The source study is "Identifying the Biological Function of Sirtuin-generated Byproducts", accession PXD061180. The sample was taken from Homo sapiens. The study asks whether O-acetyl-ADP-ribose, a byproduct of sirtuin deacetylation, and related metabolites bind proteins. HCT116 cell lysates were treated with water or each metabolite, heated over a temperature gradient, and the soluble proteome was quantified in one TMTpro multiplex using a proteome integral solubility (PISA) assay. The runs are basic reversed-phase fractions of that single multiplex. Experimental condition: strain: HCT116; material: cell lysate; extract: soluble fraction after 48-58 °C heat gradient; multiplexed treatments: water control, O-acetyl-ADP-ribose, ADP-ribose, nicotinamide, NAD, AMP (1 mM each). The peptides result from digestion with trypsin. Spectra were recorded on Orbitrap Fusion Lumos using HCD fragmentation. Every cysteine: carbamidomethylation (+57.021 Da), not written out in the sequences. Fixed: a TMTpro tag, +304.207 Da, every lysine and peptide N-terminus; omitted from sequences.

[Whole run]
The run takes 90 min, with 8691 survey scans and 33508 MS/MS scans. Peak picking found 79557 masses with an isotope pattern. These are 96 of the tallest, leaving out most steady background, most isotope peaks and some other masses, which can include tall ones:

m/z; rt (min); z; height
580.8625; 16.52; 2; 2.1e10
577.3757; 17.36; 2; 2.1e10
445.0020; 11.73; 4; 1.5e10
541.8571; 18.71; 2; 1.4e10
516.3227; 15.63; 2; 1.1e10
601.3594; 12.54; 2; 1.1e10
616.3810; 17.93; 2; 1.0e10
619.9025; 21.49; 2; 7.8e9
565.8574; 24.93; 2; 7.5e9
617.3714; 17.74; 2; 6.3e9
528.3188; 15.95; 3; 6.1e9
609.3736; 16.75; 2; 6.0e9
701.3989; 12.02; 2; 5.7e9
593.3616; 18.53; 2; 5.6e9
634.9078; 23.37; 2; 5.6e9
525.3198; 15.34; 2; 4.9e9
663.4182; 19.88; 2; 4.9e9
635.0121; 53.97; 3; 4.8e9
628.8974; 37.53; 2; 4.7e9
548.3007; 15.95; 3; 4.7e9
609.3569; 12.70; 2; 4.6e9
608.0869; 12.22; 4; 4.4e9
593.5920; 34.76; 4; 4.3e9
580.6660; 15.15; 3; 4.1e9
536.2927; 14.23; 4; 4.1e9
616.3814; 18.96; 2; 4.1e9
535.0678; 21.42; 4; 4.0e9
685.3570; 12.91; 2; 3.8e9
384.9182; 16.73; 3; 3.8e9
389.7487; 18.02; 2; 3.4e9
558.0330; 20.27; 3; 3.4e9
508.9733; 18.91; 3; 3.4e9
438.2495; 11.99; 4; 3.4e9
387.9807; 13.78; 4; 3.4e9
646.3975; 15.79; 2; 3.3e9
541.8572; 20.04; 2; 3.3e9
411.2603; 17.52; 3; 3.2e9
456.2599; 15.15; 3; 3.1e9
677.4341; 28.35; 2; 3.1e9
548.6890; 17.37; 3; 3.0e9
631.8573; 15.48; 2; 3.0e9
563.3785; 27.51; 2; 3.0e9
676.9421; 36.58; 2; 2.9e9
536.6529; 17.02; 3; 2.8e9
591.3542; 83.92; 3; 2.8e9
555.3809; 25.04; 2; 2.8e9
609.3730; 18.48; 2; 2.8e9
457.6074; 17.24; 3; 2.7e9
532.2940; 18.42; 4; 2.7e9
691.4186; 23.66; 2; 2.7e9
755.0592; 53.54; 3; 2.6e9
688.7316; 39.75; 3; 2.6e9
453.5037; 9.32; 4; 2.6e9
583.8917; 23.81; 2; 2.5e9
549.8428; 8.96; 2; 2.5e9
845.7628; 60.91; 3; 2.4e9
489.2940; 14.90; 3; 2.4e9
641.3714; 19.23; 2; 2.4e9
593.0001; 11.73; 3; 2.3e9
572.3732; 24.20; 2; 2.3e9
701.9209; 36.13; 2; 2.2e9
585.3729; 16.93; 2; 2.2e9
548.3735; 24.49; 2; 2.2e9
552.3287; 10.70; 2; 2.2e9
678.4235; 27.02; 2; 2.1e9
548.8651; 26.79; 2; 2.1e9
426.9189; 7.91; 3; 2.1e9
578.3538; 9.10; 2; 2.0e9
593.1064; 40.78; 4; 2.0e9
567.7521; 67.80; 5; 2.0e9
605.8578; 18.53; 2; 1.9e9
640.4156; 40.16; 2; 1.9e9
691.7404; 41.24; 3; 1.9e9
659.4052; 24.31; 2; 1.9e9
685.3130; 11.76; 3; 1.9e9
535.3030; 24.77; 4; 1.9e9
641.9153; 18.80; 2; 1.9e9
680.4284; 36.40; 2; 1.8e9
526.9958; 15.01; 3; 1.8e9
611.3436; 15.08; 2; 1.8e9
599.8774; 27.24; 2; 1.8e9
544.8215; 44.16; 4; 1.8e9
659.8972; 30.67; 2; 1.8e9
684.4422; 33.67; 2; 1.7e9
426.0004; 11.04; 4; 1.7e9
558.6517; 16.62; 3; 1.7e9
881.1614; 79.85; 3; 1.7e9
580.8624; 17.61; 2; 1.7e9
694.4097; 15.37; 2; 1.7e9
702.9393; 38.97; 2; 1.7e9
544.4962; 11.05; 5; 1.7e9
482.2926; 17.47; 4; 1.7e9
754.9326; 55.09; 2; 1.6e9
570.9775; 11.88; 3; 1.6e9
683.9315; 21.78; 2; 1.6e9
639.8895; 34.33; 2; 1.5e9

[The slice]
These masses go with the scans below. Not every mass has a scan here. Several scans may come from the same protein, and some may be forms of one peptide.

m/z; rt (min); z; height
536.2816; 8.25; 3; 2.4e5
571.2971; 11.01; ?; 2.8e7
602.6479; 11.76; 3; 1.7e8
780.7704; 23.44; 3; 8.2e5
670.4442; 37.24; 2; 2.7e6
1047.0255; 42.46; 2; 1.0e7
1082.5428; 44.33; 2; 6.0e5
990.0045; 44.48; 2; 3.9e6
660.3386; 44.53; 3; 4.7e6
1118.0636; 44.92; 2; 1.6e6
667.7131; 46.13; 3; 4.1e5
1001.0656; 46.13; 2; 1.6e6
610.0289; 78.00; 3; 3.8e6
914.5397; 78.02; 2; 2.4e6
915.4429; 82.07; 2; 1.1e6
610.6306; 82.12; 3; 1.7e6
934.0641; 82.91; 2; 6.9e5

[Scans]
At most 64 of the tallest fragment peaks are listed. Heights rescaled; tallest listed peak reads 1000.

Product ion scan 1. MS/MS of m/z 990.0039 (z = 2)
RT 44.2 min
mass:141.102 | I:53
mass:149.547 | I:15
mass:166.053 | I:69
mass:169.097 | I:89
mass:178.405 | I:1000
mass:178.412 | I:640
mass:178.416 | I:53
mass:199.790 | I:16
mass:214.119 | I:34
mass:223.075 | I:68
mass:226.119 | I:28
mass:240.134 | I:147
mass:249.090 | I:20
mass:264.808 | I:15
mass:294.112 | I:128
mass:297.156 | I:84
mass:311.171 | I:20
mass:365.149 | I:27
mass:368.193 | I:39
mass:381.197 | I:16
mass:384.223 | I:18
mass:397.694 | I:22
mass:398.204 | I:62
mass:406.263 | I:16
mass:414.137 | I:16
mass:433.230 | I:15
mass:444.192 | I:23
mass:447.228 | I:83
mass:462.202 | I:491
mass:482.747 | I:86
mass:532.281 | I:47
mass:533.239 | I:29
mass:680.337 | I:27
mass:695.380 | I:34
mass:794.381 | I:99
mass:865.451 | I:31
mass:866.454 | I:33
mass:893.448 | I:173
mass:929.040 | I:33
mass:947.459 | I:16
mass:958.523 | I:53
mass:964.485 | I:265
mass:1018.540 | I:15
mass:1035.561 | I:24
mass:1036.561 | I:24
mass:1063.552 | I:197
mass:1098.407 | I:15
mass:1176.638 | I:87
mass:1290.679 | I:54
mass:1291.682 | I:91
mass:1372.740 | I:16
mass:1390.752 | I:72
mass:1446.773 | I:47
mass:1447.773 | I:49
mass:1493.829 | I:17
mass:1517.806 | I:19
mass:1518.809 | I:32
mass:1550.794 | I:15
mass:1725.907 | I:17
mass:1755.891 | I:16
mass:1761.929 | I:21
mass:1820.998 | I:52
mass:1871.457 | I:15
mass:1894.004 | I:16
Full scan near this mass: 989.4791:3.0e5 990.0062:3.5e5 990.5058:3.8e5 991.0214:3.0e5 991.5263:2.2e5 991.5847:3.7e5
Peaks accounted for: 166.05 y(1); 223.08 y(2); 226.12 internal-GAP; 240.13 internal-APA; 294.11 y(3); 297.16 internal-GAPA; 311.17 internal-APAA; 365.15 y(4); 384.22 internal-NVAV; 398.20 y(5)-CH4SO; 406.26 b(1); 462.20 y(5); 533.24 y(6); 680.34 b(3); 794.38 b(4); 865.45 a(5); 866.45 a(5)+i; 893.45 b(5); 947.46 b(6)-NH3; 964.49 b(6); 1035.56 a(7); 1036.56 a(7)+i; 1063.55 b(7); 1176.64 b(8); 1290.68 b(9); 1446.77 b(11); 1447.77 b(11)+i; 1517.81 b(12); 1518.81 b(12)+i
Peptide: TNCNVAVINVGAPAAGM[Oxidation]
Chance of being right: 99%
Protein: ATP-dependent 6-phosphofructokinase, platelet type (PFKP, Q01813)

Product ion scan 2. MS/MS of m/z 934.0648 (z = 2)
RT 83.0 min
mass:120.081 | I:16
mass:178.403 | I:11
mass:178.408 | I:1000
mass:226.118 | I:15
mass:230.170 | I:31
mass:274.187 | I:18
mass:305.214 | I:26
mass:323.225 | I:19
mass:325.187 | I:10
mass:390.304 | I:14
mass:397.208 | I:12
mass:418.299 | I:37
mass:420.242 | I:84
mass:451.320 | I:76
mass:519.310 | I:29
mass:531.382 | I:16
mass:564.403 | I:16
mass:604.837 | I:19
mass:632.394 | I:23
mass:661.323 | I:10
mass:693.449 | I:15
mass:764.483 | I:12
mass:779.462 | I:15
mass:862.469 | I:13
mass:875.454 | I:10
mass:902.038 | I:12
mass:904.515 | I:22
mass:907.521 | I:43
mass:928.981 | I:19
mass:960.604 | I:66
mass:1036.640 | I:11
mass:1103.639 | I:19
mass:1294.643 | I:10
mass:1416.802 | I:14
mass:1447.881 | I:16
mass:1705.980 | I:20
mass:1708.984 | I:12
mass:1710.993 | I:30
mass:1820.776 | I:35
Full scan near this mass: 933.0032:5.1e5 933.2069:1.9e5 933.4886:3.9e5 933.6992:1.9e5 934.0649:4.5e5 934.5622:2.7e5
Peaks accounted for: 120.08 imm. F; 305.21 intact tag; 325.19 internal-QPV; 397.21 internal-PVAE; 420.24 b(1); 451.32 y(1); 519.31 b(2); 564.40 y(2); 632.39 b(3); 693.45 y(3); 764.48 y(4); 779.46 b(4); 907.52 b(5); 960.60 y(6); 1103.64 b(7); 1416.80 b(10); 1447.88 y(10)
Peptide: N[Deamidated]VIFQPVAELK
Chance of being right: 99%
Protein: ATP-dependent 6-phosphofructokinase, platelet type (PFKP, Q01813)

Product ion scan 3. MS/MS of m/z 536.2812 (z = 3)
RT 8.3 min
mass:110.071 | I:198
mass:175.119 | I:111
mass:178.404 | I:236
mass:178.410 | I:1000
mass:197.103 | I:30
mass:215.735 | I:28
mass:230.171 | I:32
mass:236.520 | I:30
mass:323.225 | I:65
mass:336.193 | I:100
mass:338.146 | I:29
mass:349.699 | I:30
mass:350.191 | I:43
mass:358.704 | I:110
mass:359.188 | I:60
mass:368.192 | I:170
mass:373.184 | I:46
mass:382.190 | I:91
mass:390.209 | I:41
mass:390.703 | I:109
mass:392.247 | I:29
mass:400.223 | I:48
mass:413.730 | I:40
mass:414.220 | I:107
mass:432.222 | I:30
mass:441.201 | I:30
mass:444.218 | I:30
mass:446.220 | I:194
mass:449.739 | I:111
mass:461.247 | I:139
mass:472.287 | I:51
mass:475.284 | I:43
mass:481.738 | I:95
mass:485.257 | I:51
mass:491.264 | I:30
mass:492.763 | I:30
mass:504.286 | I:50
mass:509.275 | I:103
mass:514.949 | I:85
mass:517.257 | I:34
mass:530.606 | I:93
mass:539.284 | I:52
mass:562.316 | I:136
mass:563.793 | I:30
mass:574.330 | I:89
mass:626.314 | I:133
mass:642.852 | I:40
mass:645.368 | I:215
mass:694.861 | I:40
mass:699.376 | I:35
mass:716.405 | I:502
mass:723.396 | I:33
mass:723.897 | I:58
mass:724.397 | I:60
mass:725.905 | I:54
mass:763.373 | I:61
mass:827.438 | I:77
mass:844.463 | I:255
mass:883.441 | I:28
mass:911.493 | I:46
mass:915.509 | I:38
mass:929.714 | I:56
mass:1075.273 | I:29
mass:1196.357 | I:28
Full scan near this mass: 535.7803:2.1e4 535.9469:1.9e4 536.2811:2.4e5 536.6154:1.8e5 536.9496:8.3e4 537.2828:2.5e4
Peaks accounted for: 110.07 imm. H; 175.12 y(1); 349.70 y(7)-H2O^2; 350.19 y(7)-NH3^2; 358.70 y(7)^2; 373.18 y(3)-NH3; 382.19 b(4)^2; 390.21 y(3); 392.25 b(1); 413.73 y(8)-H2O^2; 414.22 y(8)-NH3^2; 444.22 y(4)-NH3; 446.22 b(5)^2; 461.25 y(4); 475.28 b(2)-CH4SO; 481.74 b(6)^2; 491.26 y(9)^2; 514.95 p-CH4SO^3; 517.26 b(7)^2; 530.61 p-NH3^3; 539.28 b(2); 562.32 b(3)-CH4SO; 574.33 y(5); 626.31 b(3); 645.37 y(6); 699.38 y(7)-NH3; 716.41 y(7); 763.37 b(4); 827.44 y(8)-NH3; 844.46 y(8)
Peptide: SM[Oxidation]SHQAAIASQR
Chance of being right: 99%
Protein: Vacuolar protein sorting-associated protein 26B (VPS26B, Q4G0F5)

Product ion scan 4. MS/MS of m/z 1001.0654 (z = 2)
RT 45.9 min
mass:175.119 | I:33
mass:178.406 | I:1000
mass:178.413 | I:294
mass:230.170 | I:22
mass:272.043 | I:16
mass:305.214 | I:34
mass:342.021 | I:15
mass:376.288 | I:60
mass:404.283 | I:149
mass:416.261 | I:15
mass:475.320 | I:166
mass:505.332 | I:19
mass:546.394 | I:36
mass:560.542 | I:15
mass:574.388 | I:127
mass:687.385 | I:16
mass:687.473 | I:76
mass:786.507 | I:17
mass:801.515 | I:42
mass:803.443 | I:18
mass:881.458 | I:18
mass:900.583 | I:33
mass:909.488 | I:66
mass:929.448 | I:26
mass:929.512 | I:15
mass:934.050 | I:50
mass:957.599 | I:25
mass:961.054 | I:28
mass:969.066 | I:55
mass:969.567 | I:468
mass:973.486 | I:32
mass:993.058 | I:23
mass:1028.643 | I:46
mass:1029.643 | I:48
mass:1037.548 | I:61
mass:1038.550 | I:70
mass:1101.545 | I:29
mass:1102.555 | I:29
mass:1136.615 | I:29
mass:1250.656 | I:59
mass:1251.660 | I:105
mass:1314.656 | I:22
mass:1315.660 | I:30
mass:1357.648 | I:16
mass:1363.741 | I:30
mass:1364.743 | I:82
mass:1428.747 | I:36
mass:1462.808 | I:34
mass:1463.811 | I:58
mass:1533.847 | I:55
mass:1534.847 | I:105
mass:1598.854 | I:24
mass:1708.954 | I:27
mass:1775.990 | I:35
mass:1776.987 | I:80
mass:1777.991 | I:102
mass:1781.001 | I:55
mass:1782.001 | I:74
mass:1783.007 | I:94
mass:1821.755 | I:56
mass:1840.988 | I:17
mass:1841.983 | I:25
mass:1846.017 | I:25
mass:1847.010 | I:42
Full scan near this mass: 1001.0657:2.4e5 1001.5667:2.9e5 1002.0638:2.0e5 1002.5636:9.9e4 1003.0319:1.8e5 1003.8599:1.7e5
Peaks accounted for: 175.12 y(1); 305.21 intact tag; 376.29 a(1); 404.28 b(1); 416.26 y(4); 475.32 b(2); 546.39 a(3); 574.39 b(3); 687.47 b(4); 801.52 b(5); 900.58 b(6); 909.49 y(10)-CH4SO; 957.60 b(7); 969.07 p-CH4SO^2; 973.49 y(10); 1028.64 b(8); 1029.64 b(8)+i; 1037.55 y(12)-CH4SO; 1038.55 y(12)-CH4SO+i; 1101.55 y(12); 1102.56 y(12)+i; 1136.62 y(13)-CH4SO; 1250.66 y(14)-CH4SO; 1314.66 y(14); 1315.66 y(14)+i; 1363.74 y(15)-CH4SO; 1462.81 y(16)-CH4SO; 1463.81 y(16)-CH4SO+i; 1533.85 y(17)-CH4SO
Peptide: VAVINVGAPAAGM[Oxidation]NAAVR
Chance of being right: 98%
Protein: ATP-dependent 6-phosphofructokinase, platelet type (PFKP, Q01813)

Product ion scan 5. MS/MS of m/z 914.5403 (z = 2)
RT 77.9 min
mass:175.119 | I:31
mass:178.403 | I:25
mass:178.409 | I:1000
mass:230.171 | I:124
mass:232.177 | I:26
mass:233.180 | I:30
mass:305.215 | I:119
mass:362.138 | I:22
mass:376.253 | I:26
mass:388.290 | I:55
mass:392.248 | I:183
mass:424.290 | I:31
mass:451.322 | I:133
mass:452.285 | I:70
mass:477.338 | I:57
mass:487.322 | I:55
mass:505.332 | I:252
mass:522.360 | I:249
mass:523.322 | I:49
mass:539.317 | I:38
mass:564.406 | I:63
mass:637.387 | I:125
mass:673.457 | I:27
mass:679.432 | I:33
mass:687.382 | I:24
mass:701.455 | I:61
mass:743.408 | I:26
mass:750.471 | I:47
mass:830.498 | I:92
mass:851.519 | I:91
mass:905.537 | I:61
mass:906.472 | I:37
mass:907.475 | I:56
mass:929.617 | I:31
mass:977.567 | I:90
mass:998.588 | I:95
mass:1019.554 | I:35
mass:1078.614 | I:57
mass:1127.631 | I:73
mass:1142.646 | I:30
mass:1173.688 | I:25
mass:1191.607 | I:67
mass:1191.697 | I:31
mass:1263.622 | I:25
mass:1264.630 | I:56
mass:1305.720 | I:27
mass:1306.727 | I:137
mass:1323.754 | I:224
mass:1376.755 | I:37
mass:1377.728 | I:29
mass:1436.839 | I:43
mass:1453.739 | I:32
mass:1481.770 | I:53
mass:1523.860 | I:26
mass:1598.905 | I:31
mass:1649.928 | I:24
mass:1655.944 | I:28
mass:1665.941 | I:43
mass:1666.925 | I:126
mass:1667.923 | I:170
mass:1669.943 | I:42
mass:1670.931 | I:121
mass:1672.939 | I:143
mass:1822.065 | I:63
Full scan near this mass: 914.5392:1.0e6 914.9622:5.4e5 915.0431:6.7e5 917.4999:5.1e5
Peaks accounted for: 305.22 intact tag; 392.25 b(1); 451.32 y(1); 477.34 a(2); 487.32 b(2)-H2O; 505.33 b(2); 522.36 y(2); 637.39 y(3); 673.46 a(4); 701.46 b(4); 750.47 y(4); 830.50 b(5); 851.52 y(5); 905.54 p-H2O^2; 977.57 b(6); 998.59 y(6); 1078.61 b(7); 1127.63 y(7); 1173.69 b(8)-H2O; 1191.70 b(8); 1306.73 b(9); 1323.75 y(9); 1436.84 y(10)
Peptide: SLPVEFTIDAK
Chance of being right: 99%
Protein: Filamin-A (FLNA, P21333)

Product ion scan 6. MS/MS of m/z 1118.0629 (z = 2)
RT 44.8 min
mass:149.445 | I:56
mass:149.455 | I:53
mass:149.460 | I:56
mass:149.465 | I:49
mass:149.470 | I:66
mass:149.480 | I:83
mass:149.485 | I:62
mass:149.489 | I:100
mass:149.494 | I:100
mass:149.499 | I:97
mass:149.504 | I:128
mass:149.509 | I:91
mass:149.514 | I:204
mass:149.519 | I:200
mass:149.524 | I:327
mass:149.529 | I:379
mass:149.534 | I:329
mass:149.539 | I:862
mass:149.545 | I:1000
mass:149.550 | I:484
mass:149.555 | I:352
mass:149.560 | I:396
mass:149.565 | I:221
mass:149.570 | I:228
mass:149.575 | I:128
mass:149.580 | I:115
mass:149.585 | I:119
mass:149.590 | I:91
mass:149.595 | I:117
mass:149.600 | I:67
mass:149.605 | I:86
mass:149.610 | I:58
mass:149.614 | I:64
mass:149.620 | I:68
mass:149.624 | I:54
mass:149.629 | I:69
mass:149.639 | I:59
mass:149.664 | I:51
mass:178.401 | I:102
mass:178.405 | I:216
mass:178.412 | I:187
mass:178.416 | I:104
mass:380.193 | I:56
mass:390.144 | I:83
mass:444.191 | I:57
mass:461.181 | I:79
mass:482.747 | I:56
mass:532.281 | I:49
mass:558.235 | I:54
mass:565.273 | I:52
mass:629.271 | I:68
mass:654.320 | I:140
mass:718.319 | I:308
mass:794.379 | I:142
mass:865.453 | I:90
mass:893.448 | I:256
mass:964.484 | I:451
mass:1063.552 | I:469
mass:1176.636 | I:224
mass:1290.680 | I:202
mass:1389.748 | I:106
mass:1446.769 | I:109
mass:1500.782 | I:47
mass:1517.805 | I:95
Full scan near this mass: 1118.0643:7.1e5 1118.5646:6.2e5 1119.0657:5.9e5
Against scan 1, the neutral mass is about 256.12 Da heavier. The peaks in common include that scan's b(4), b(5), b(6), b(7), b(8), b(9), b(11) and b(12). Moved by the same mass: that scan's y(5) to 718.32 (y(8) here).
Peaks accounted for: 390.14 internal-AGM[Oxidation]N; 444.19 internal-PAAGM[Oxidation]; 558.24 internal-PAAGM[Oxidation]N; 654.32 y(8)-CH4SO; 718.32 y(8); 794.38 b(4); 865.45 a(5); 893.45 b(5); 964.48 b(6); 1063.55 b(7); 1176.64 b(8); 1290.68 b(9); 1389.75 b(10); 1446.77 b(11); 1500.78 b(12)-NH3; 1517.81 b(12)
Peptide: TNCNVAVINVGAPAAGM[Oxidation]NAA
Chance of being right: 90%
Protein: ATP-dependent 6-phosphofructokinase, platelet type (PFKP, Q01813)

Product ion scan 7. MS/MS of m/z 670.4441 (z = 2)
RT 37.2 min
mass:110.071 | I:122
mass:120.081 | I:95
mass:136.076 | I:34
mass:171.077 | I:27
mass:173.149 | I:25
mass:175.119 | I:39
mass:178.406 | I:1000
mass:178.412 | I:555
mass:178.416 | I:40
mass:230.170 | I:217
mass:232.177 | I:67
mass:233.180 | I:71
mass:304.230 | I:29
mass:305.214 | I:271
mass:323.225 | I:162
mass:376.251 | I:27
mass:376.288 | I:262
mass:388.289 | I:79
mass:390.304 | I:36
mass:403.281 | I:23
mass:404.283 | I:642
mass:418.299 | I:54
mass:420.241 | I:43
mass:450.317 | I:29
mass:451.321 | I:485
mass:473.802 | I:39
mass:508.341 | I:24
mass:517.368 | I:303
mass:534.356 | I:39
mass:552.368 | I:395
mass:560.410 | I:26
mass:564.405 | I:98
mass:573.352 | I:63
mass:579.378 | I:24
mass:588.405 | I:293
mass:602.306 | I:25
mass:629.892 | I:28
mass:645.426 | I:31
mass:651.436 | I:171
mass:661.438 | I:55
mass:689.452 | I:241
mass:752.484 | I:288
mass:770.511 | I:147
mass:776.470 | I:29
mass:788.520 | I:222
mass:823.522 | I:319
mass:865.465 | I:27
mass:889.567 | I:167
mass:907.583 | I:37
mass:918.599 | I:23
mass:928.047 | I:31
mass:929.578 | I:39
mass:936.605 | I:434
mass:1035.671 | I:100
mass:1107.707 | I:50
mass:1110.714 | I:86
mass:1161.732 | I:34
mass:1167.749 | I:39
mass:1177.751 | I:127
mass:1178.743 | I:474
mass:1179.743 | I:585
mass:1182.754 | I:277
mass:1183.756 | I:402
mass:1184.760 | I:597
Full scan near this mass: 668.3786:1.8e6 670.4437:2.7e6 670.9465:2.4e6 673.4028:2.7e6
Peaks accounted for: 305.21 intact tag; 376.29 a(1); 404.28 b(1); 451.32 y(1); 517.37 b(2); 534.36 y(2)-H2O; 552.37 y(2); 560.41 a(3); 588.41 b(3); 651.44 y(3); 661.44 p-H2O^2; 689.45 b(4); 752.48 y(4); 770.51 b(5)-H2O; 788.52 b(5); 823.52 y(5); 889.57 b(6); 918.60 y(6)-H2O; 936.61 y(6)
Peptide: VLATVTK
Chance of being right: 85%

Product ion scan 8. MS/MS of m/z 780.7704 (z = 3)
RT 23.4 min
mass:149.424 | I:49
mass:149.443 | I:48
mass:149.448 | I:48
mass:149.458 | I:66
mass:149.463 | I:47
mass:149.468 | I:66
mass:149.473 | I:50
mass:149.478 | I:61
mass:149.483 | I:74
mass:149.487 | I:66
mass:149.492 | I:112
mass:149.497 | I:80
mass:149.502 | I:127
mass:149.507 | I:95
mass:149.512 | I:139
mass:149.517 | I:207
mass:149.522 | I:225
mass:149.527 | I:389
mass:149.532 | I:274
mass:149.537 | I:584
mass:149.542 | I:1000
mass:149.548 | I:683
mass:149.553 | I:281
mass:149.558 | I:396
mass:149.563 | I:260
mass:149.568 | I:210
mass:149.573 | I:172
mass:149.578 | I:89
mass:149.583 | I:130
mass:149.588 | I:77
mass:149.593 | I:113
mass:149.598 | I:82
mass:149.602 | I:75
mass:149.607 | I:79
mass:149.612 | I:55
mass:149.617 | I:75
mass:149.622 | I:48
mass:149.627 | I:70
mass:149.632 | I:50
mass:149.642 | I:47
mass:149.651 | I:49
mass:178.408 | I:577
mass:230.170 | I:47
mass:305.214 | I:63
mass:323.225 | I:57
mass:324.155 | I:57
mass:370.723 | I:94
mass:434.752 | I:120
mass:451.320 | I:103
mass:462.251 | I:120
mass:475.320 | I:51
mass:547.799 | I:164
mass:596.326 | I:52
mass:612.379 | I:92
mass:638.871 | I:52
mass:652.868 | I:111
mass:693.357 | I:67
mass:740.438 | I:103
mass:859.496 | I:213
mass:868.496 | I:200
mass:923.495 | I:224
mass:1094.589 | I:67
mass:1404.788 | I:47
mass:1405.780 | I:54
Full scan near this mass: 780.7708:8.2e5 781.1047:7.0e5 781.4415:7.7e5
Peaks accounted for: 305.21 intact tag; 370.72 b(4)^2; 434.75 b(5)^2; 451.32 y(1); 462.25 y(5)^2; 475.32 b(2); 547.80 b(7)^2; 596.33 b(8)^2; 612.38 b(3); 652.87 b(9)^2; 740.44 b(4); 859.50 y(5)-CH4SO; 868.50 b(5); 923.50 y(5); 1094.59 b(7)
Peptide: GLHQQPEPLLPNNM[Oxidation]K
Chance of being right: 98%
Protein: NEDD4-binding protein 1 (N4BP1, O75113)

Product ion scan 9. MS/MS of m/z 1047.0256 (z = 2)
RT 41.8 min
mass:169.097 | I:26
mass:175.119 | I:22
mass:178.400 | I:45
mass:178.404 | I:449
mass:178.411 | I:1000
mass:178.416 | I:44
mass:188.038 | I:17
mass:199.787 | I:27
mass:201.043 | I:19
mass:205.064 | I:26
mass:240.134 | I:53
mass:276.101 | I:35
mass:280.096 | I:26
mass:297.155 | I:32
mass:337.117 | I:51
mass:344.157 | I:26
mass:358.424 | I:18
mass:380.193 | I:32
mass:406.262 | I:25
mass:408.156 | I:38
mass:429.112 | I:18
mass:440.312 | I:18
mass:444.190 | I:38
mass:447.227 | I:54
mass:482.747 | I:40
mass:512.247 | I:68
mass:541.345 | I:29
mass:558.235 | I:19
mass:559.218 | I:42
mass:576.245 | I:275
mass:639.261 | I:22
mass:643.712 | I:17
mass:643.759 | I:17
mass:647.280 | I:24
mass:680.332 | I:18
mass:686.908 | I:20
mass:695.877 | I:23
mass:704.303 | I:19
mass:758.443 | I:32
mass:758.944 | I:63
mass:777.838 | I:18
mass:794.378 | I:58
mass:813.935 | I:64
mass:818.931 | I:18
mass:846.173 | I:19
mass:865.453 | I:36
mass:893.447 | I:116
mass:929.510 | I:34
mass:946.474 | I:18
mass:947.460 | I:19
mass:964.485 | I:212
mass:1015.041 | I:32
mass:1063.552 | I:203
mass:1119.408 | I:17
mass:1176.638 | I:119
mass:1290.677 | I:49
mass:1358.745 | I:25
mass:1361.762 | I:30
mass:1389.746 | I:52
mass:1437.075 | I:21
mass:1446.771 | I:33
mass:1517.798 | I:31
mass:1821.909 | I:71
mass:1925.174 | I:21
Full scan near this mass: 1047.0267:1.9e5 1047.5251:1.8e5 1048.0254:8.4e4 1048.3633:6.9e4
Against scan 1, the neutral mass is about 114.04 Da heavier. Shared peaks include that scan's b(4), b(5), b(6), b(7), b(8), b(9), b(11) and b(12). Shifted by that mass: scan 1's y(1) to 280.10 (y(2) here), y(2) to 337.12 (y(3) here), y(3) to 408.16 (y(4) here), y(5) to 576.25 (y(6) here), y(6) to 647.28 (y(7) here).
Peaks accounted for: 240.13 internal-APA; 276.10 internal-AGM[Oxidation]; 280.10 y(2); 297.16 internal-GAPA; 337.12 y(3); 344.16 y(4)-CH4SO; 406.26 b(1); 408.16 y(4); 444.19 internal-PAAGM[Oxidation]; 512.25 y(6)-CH4SO; 559.22 y(6)-NH3; 576.25 y(6); 647.28 y(7); 680.33 b(3); 704.30 y(8); 794.38 b(4); 865.45 a(5); 893.45 b(5); 946.47 b(6)-H2O; 947.46 b(6)-NH3; 964.49 b(6); 1063.55 b(7); 1176.64 b(8); 1290.68 b(9); 1389.75 b(10); 1446.77 b(11); 1517.80 b(12)
Peptide: TNCNVAVINVGAPAAGM[Oxidation]N
Chance of being right: 99%
Protein: ATP-dependent 6-phosphofructokinase, platelet type (PFKP, Q01813)

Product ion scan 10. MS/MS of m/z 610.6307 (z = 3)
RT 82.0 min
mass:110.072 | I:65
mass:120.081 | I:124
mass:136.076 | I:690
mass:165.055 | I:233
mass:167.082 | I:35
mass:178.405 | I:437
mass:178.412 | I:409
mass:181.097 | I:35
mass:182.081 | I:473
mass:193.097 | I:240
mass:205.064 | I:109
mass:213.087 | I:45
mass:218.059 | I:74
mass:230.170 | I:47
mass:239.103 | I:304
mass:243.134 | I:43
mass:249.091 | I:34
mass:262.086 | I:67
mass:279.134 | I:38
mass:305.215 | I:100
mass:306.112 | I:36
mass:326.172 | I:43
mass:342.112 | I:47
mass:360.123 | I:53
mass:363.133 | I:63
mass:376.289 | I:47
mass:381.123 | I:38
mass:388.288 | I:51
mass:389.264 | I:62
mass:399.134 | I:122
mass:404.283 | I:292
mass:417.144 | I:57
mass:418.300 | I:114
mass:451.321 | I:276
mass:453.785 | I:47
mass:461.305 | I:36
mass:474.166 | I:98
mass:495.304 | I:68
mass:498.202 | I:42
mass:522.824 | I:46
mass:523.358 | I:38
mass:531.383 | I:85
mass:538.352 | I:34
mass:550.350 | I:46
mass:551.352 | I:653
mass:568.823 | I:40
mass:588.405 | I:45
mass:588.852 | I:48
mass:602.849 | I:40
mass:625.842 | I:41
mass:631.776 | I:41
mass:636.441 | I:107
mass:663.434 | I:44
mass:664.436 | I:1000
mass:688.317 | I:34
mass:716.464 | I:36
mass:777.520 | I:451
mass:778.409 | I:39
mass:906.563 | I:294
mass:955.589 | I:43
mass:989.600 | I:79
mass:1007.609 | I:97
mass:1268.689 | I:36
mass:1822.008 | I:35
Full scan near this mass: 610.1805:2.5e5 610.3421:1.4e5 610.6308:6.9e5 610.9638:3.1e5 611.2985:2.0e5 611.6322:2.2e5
Peaks accounted for: 120.08 imm. F; 136.08 imm. Y; 182.08 y(1); 205.06 internal-M[Oxidation]G; 218.06 internal-CG; 239.10 y(2); 243.13 internal-IE; 249.09 internal-TM[Oxidation]; 262.09 internal-M[Oxidation]GG; 305.22 intact tag; 306.11 internal-TM[Oxidation]G; 363.13 internal-TM[Oxidation]GG; 376.29 a(1); 381.12 y(3)-H2O; 399.13 y(3); 404.28 b(1); 523.36 a(2); 551.35 b(2); 636.44 a(3); 664.44 b(3); 777.52 b(4); 906.56 b(5); 989.60 b(6)-H2O; 1007.61 b(6); 1268.69 b(9)
Peptide: VFIIETM[Oxidation]GGYCGY
Chance of being right: 99%
Protein: ATP-dependent 6-phosphofructokinase, platelet type (PFKP, Q01813) (or a close relative)

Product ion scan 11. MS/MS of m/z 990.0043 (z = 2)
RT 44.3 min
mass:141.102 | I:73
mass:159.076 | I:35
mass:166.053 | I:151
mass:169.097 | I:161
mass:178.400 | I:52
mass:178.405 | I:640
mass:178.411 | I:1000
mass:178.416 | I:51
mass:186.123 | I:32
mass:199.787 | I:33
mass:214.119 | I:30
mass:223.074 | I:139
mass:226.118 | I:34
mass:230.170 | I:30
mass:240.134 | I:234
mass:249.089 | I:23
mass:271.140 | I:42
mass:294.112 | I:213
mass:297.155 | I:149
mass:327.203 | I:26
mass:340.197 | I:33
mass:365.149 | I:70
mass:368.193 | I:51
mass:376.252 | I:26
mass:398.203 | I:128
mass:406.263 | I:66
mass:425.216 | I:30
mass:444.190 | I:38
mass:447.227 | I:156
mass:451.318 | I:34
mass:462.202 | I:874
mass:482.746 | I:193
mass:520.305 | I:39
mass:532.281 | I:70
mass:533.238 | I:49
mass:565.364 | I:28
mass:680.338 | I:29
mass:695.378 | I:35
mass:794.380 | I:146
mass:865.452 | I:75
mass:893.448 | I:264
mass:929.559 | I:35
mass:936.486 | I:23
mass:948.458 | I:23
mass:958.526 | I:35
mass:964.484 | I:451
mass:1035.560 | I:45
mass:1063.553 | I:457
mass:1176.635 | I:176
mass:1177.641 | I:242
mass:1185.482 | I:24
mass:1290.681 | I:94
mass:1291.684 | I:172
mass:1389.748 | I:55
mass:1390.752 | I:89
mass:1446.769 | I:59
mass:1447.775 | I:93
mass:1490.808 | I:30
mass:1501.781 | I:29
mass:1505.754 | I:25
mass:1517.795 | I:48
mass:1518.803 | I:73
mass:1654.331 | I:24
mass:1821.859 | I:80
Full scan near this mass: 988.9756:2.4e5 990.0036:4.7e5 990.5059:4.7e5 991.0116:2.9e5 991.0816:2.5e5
The same precursor as scan 1 and at about the same time. The peaks in common include scan 1's b(11), b(12), y(1), y(2), y(3), y(4), y(5) and y(6).
Peaks accounted for: 141.10 internal-AP-CO; 159.08 y(2)-CH4SO; 166.05 y(1); 169.10 internal-AP; 186.12 internal-NV-CO; 214.12 internal-NV; 223.07 y(2); 226.12 internal-GAP; 240.13 internal-APA; 271.14 internal-NVG; 294.11 y(3); 297.16 internal-GAPA; 327.20 internal-VIN; 365.15 y(4); 398.20 y(5)-CH4SO; 406.26 b(1); 462.20 y(5); 520.31 b(2); 533.24 y(6); 680.34 b(3); 794.38 b(4); 865.45 a(5); 893.45 b(5); 936.49 a(6); 964.48 b(6); 1035.56 a(7); 1063.55 b(7); 1176.64 b(8); 1177.64 b(8)+i; 1290.68 b(9); 1389.75 b(10); 1390.75 b(10)+i; 1446.77 b(11); 1447.78 b(11)+i; 1517.80 b(12); 1518.80 b(12)+i
Peptide: TNCNVAVINVGAPAAGM[Oxidation]
Chance of being right: 99%
Protein: ATP-dependent 6-phosphofructokinase, platelet type (PFKP, Q01813)

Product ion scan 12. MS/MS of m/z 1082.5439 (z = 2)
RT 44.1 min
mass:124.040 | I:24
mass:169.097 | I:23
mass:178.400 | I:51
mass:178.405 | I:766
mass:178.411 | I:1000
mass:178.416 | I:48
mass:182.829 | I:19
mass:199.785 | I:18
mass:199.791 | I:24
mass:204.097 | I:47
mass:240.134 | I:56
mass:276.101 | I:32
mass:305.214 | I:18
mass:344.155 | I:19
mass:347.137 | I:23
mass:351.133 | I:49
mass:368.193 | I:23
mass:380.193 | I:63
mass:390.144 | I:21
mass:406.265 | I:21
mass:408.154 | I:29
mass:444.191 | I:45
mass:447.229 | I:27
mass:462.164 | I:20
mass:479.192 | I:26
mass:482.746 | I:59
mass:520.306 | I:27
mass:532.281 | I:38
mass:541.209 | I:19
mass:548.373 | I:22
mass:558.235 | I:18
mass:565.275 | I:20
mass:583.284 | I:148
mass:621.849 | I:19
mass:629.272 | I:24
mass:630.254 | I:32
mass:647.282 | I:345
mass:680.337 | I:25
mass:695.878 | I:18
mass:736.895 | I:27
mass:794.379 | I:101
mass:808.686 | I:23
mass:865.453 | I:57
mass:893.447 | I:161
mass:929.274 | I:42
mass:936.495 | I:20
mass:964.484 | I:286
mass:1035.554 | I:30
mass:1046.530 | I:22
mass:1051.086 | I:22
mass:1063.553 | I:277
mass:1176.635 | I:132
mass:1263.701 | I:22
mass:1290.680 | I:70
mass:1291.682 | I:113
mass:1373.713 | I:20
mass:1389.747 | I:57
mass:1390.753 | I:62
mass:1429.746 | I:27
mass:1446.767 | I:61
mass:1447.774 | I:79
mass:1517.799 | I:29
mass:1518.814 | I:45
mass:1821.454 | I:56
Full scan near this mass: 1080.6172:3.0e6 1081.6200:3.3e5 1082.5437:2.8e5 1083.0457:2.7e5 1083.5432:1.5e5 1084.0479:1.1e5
Relative to scan 9, this peptide measures about 71.04 Da heavier. Recurring here: that scan's b(5), b(6), b(7), b(8), b(9), b(10), b(11) and b(12). Shifted by that mass: scan 9's y(2) to 351.13 (y(3) here), y(3) to 408.15 (y(4) here), y(4) to 479.19 (y(5) here), y(6) to 647.28 (y(7) here).
Peaks accounted for: 204.10 y(2); 240.13 internal-APA; 276.10 internal-AGM[Oxidation]; 305.21 intact tag; 344.16 y(4)-CH4SO; 347.14 internal-AAGM[Oxidation]; 351.13 y(3); 390.14 y(4)-H2O; 406.27 b(1); 408.15 y(4); 444.19 internal-PAAGM[Oxidation]; 462.16 y(5)-NH3; 479.19 y(5); 520.31 b(2); 558.24 internal-PAAGM[Oxidation]N; 583.28 y(7)-CH4SO; 630.25 y(7)-NH3; 647.28 y(7); 680.34 b(3); 794.38 b(4); 865.45 a(5); 893.45 b(5); 936.50 a(6); 964.48 b(6); 1035.55 a(7); 1046.53 b(7)-NH3; 1063.55 b(7); 1176.64 b(8); 1290.68 b(9); 1389.75 b(10); 1390.75 b(10)+i; 1429.75 b(11)-NH3; 1446.77 b(11); 1447.77 b(11)+i; 1517.80 b(12); 1518.81 b(12)+i
Peptide: TNCNVAVINVGAPAAGM[Oxidation]NA
Chance of being right: 99%
Protein: ATP-dependent 6-phosphofructokinase, platelet type (PFKP, Q01813)

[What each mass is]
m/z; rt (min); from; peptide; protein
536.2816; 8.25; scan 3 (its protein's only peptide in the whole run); SM[Oxidation]SHQAAIASQR; VPS26B (rests on one peptide)
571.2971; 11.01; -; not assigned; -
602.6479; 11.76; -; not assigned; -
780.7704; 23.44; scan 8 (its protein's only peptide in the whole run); GLHQQPEPLLPNNM[Oxidation]K; N4BP1 (rests on one peptide)
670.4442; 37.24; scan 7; VLATVTK; -
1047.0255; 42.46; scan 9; TNCNVAVINVGAPAAGM[Oxidation]N; PFKP
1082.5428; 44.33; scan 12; TNCNVAVINVGAPAAGM[Oxidation]NA; PFKP
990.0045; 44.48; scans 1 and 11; TNCNVAVINVGAPAAGM[Oxidation]; PFKP
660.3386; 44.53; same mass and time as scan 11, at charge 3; TNCNVAVINVGAPAAGM[Oxidation]; PFKP
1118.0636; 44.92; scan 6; TNCNVAVINVGAPAAGM[Oxidation]NAA; PFKP
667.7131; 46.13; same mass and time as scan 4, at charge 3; VAVINVGAPAAGM[Oxidation]NAAVR; PFKP
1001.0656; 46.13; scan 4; VAVINVGAPAAGM[Oxidation]NAAVR; PFKP
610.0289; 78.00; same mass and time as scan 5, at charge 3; SLPVEFTIDAK; FLNA
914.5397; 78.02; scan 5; SLPVEFTIDAK; FLNA
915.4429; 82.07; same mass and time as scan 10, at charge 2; VFIIETM[Oxidation]GGYCGY; PFKP (or a close relative)
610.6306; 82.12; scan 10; VFIIETM[Oxidation]GGYCGY; PFKP (or a close relative)
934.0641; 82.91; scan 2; N[Deamidated]VIFQPVAELK; PFKP

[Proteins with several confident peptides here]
- Scans 1, 2, 4, 6, 9, 10, 11 and 12: 7 peptides of ATP-dependent 6-phosphofructokinase, platelet type (PFKP, Q01813). These scans cover residues 409-430, 577-589 and 726-736 of its 784 residues. 1 of the peptides could also come from a close relative.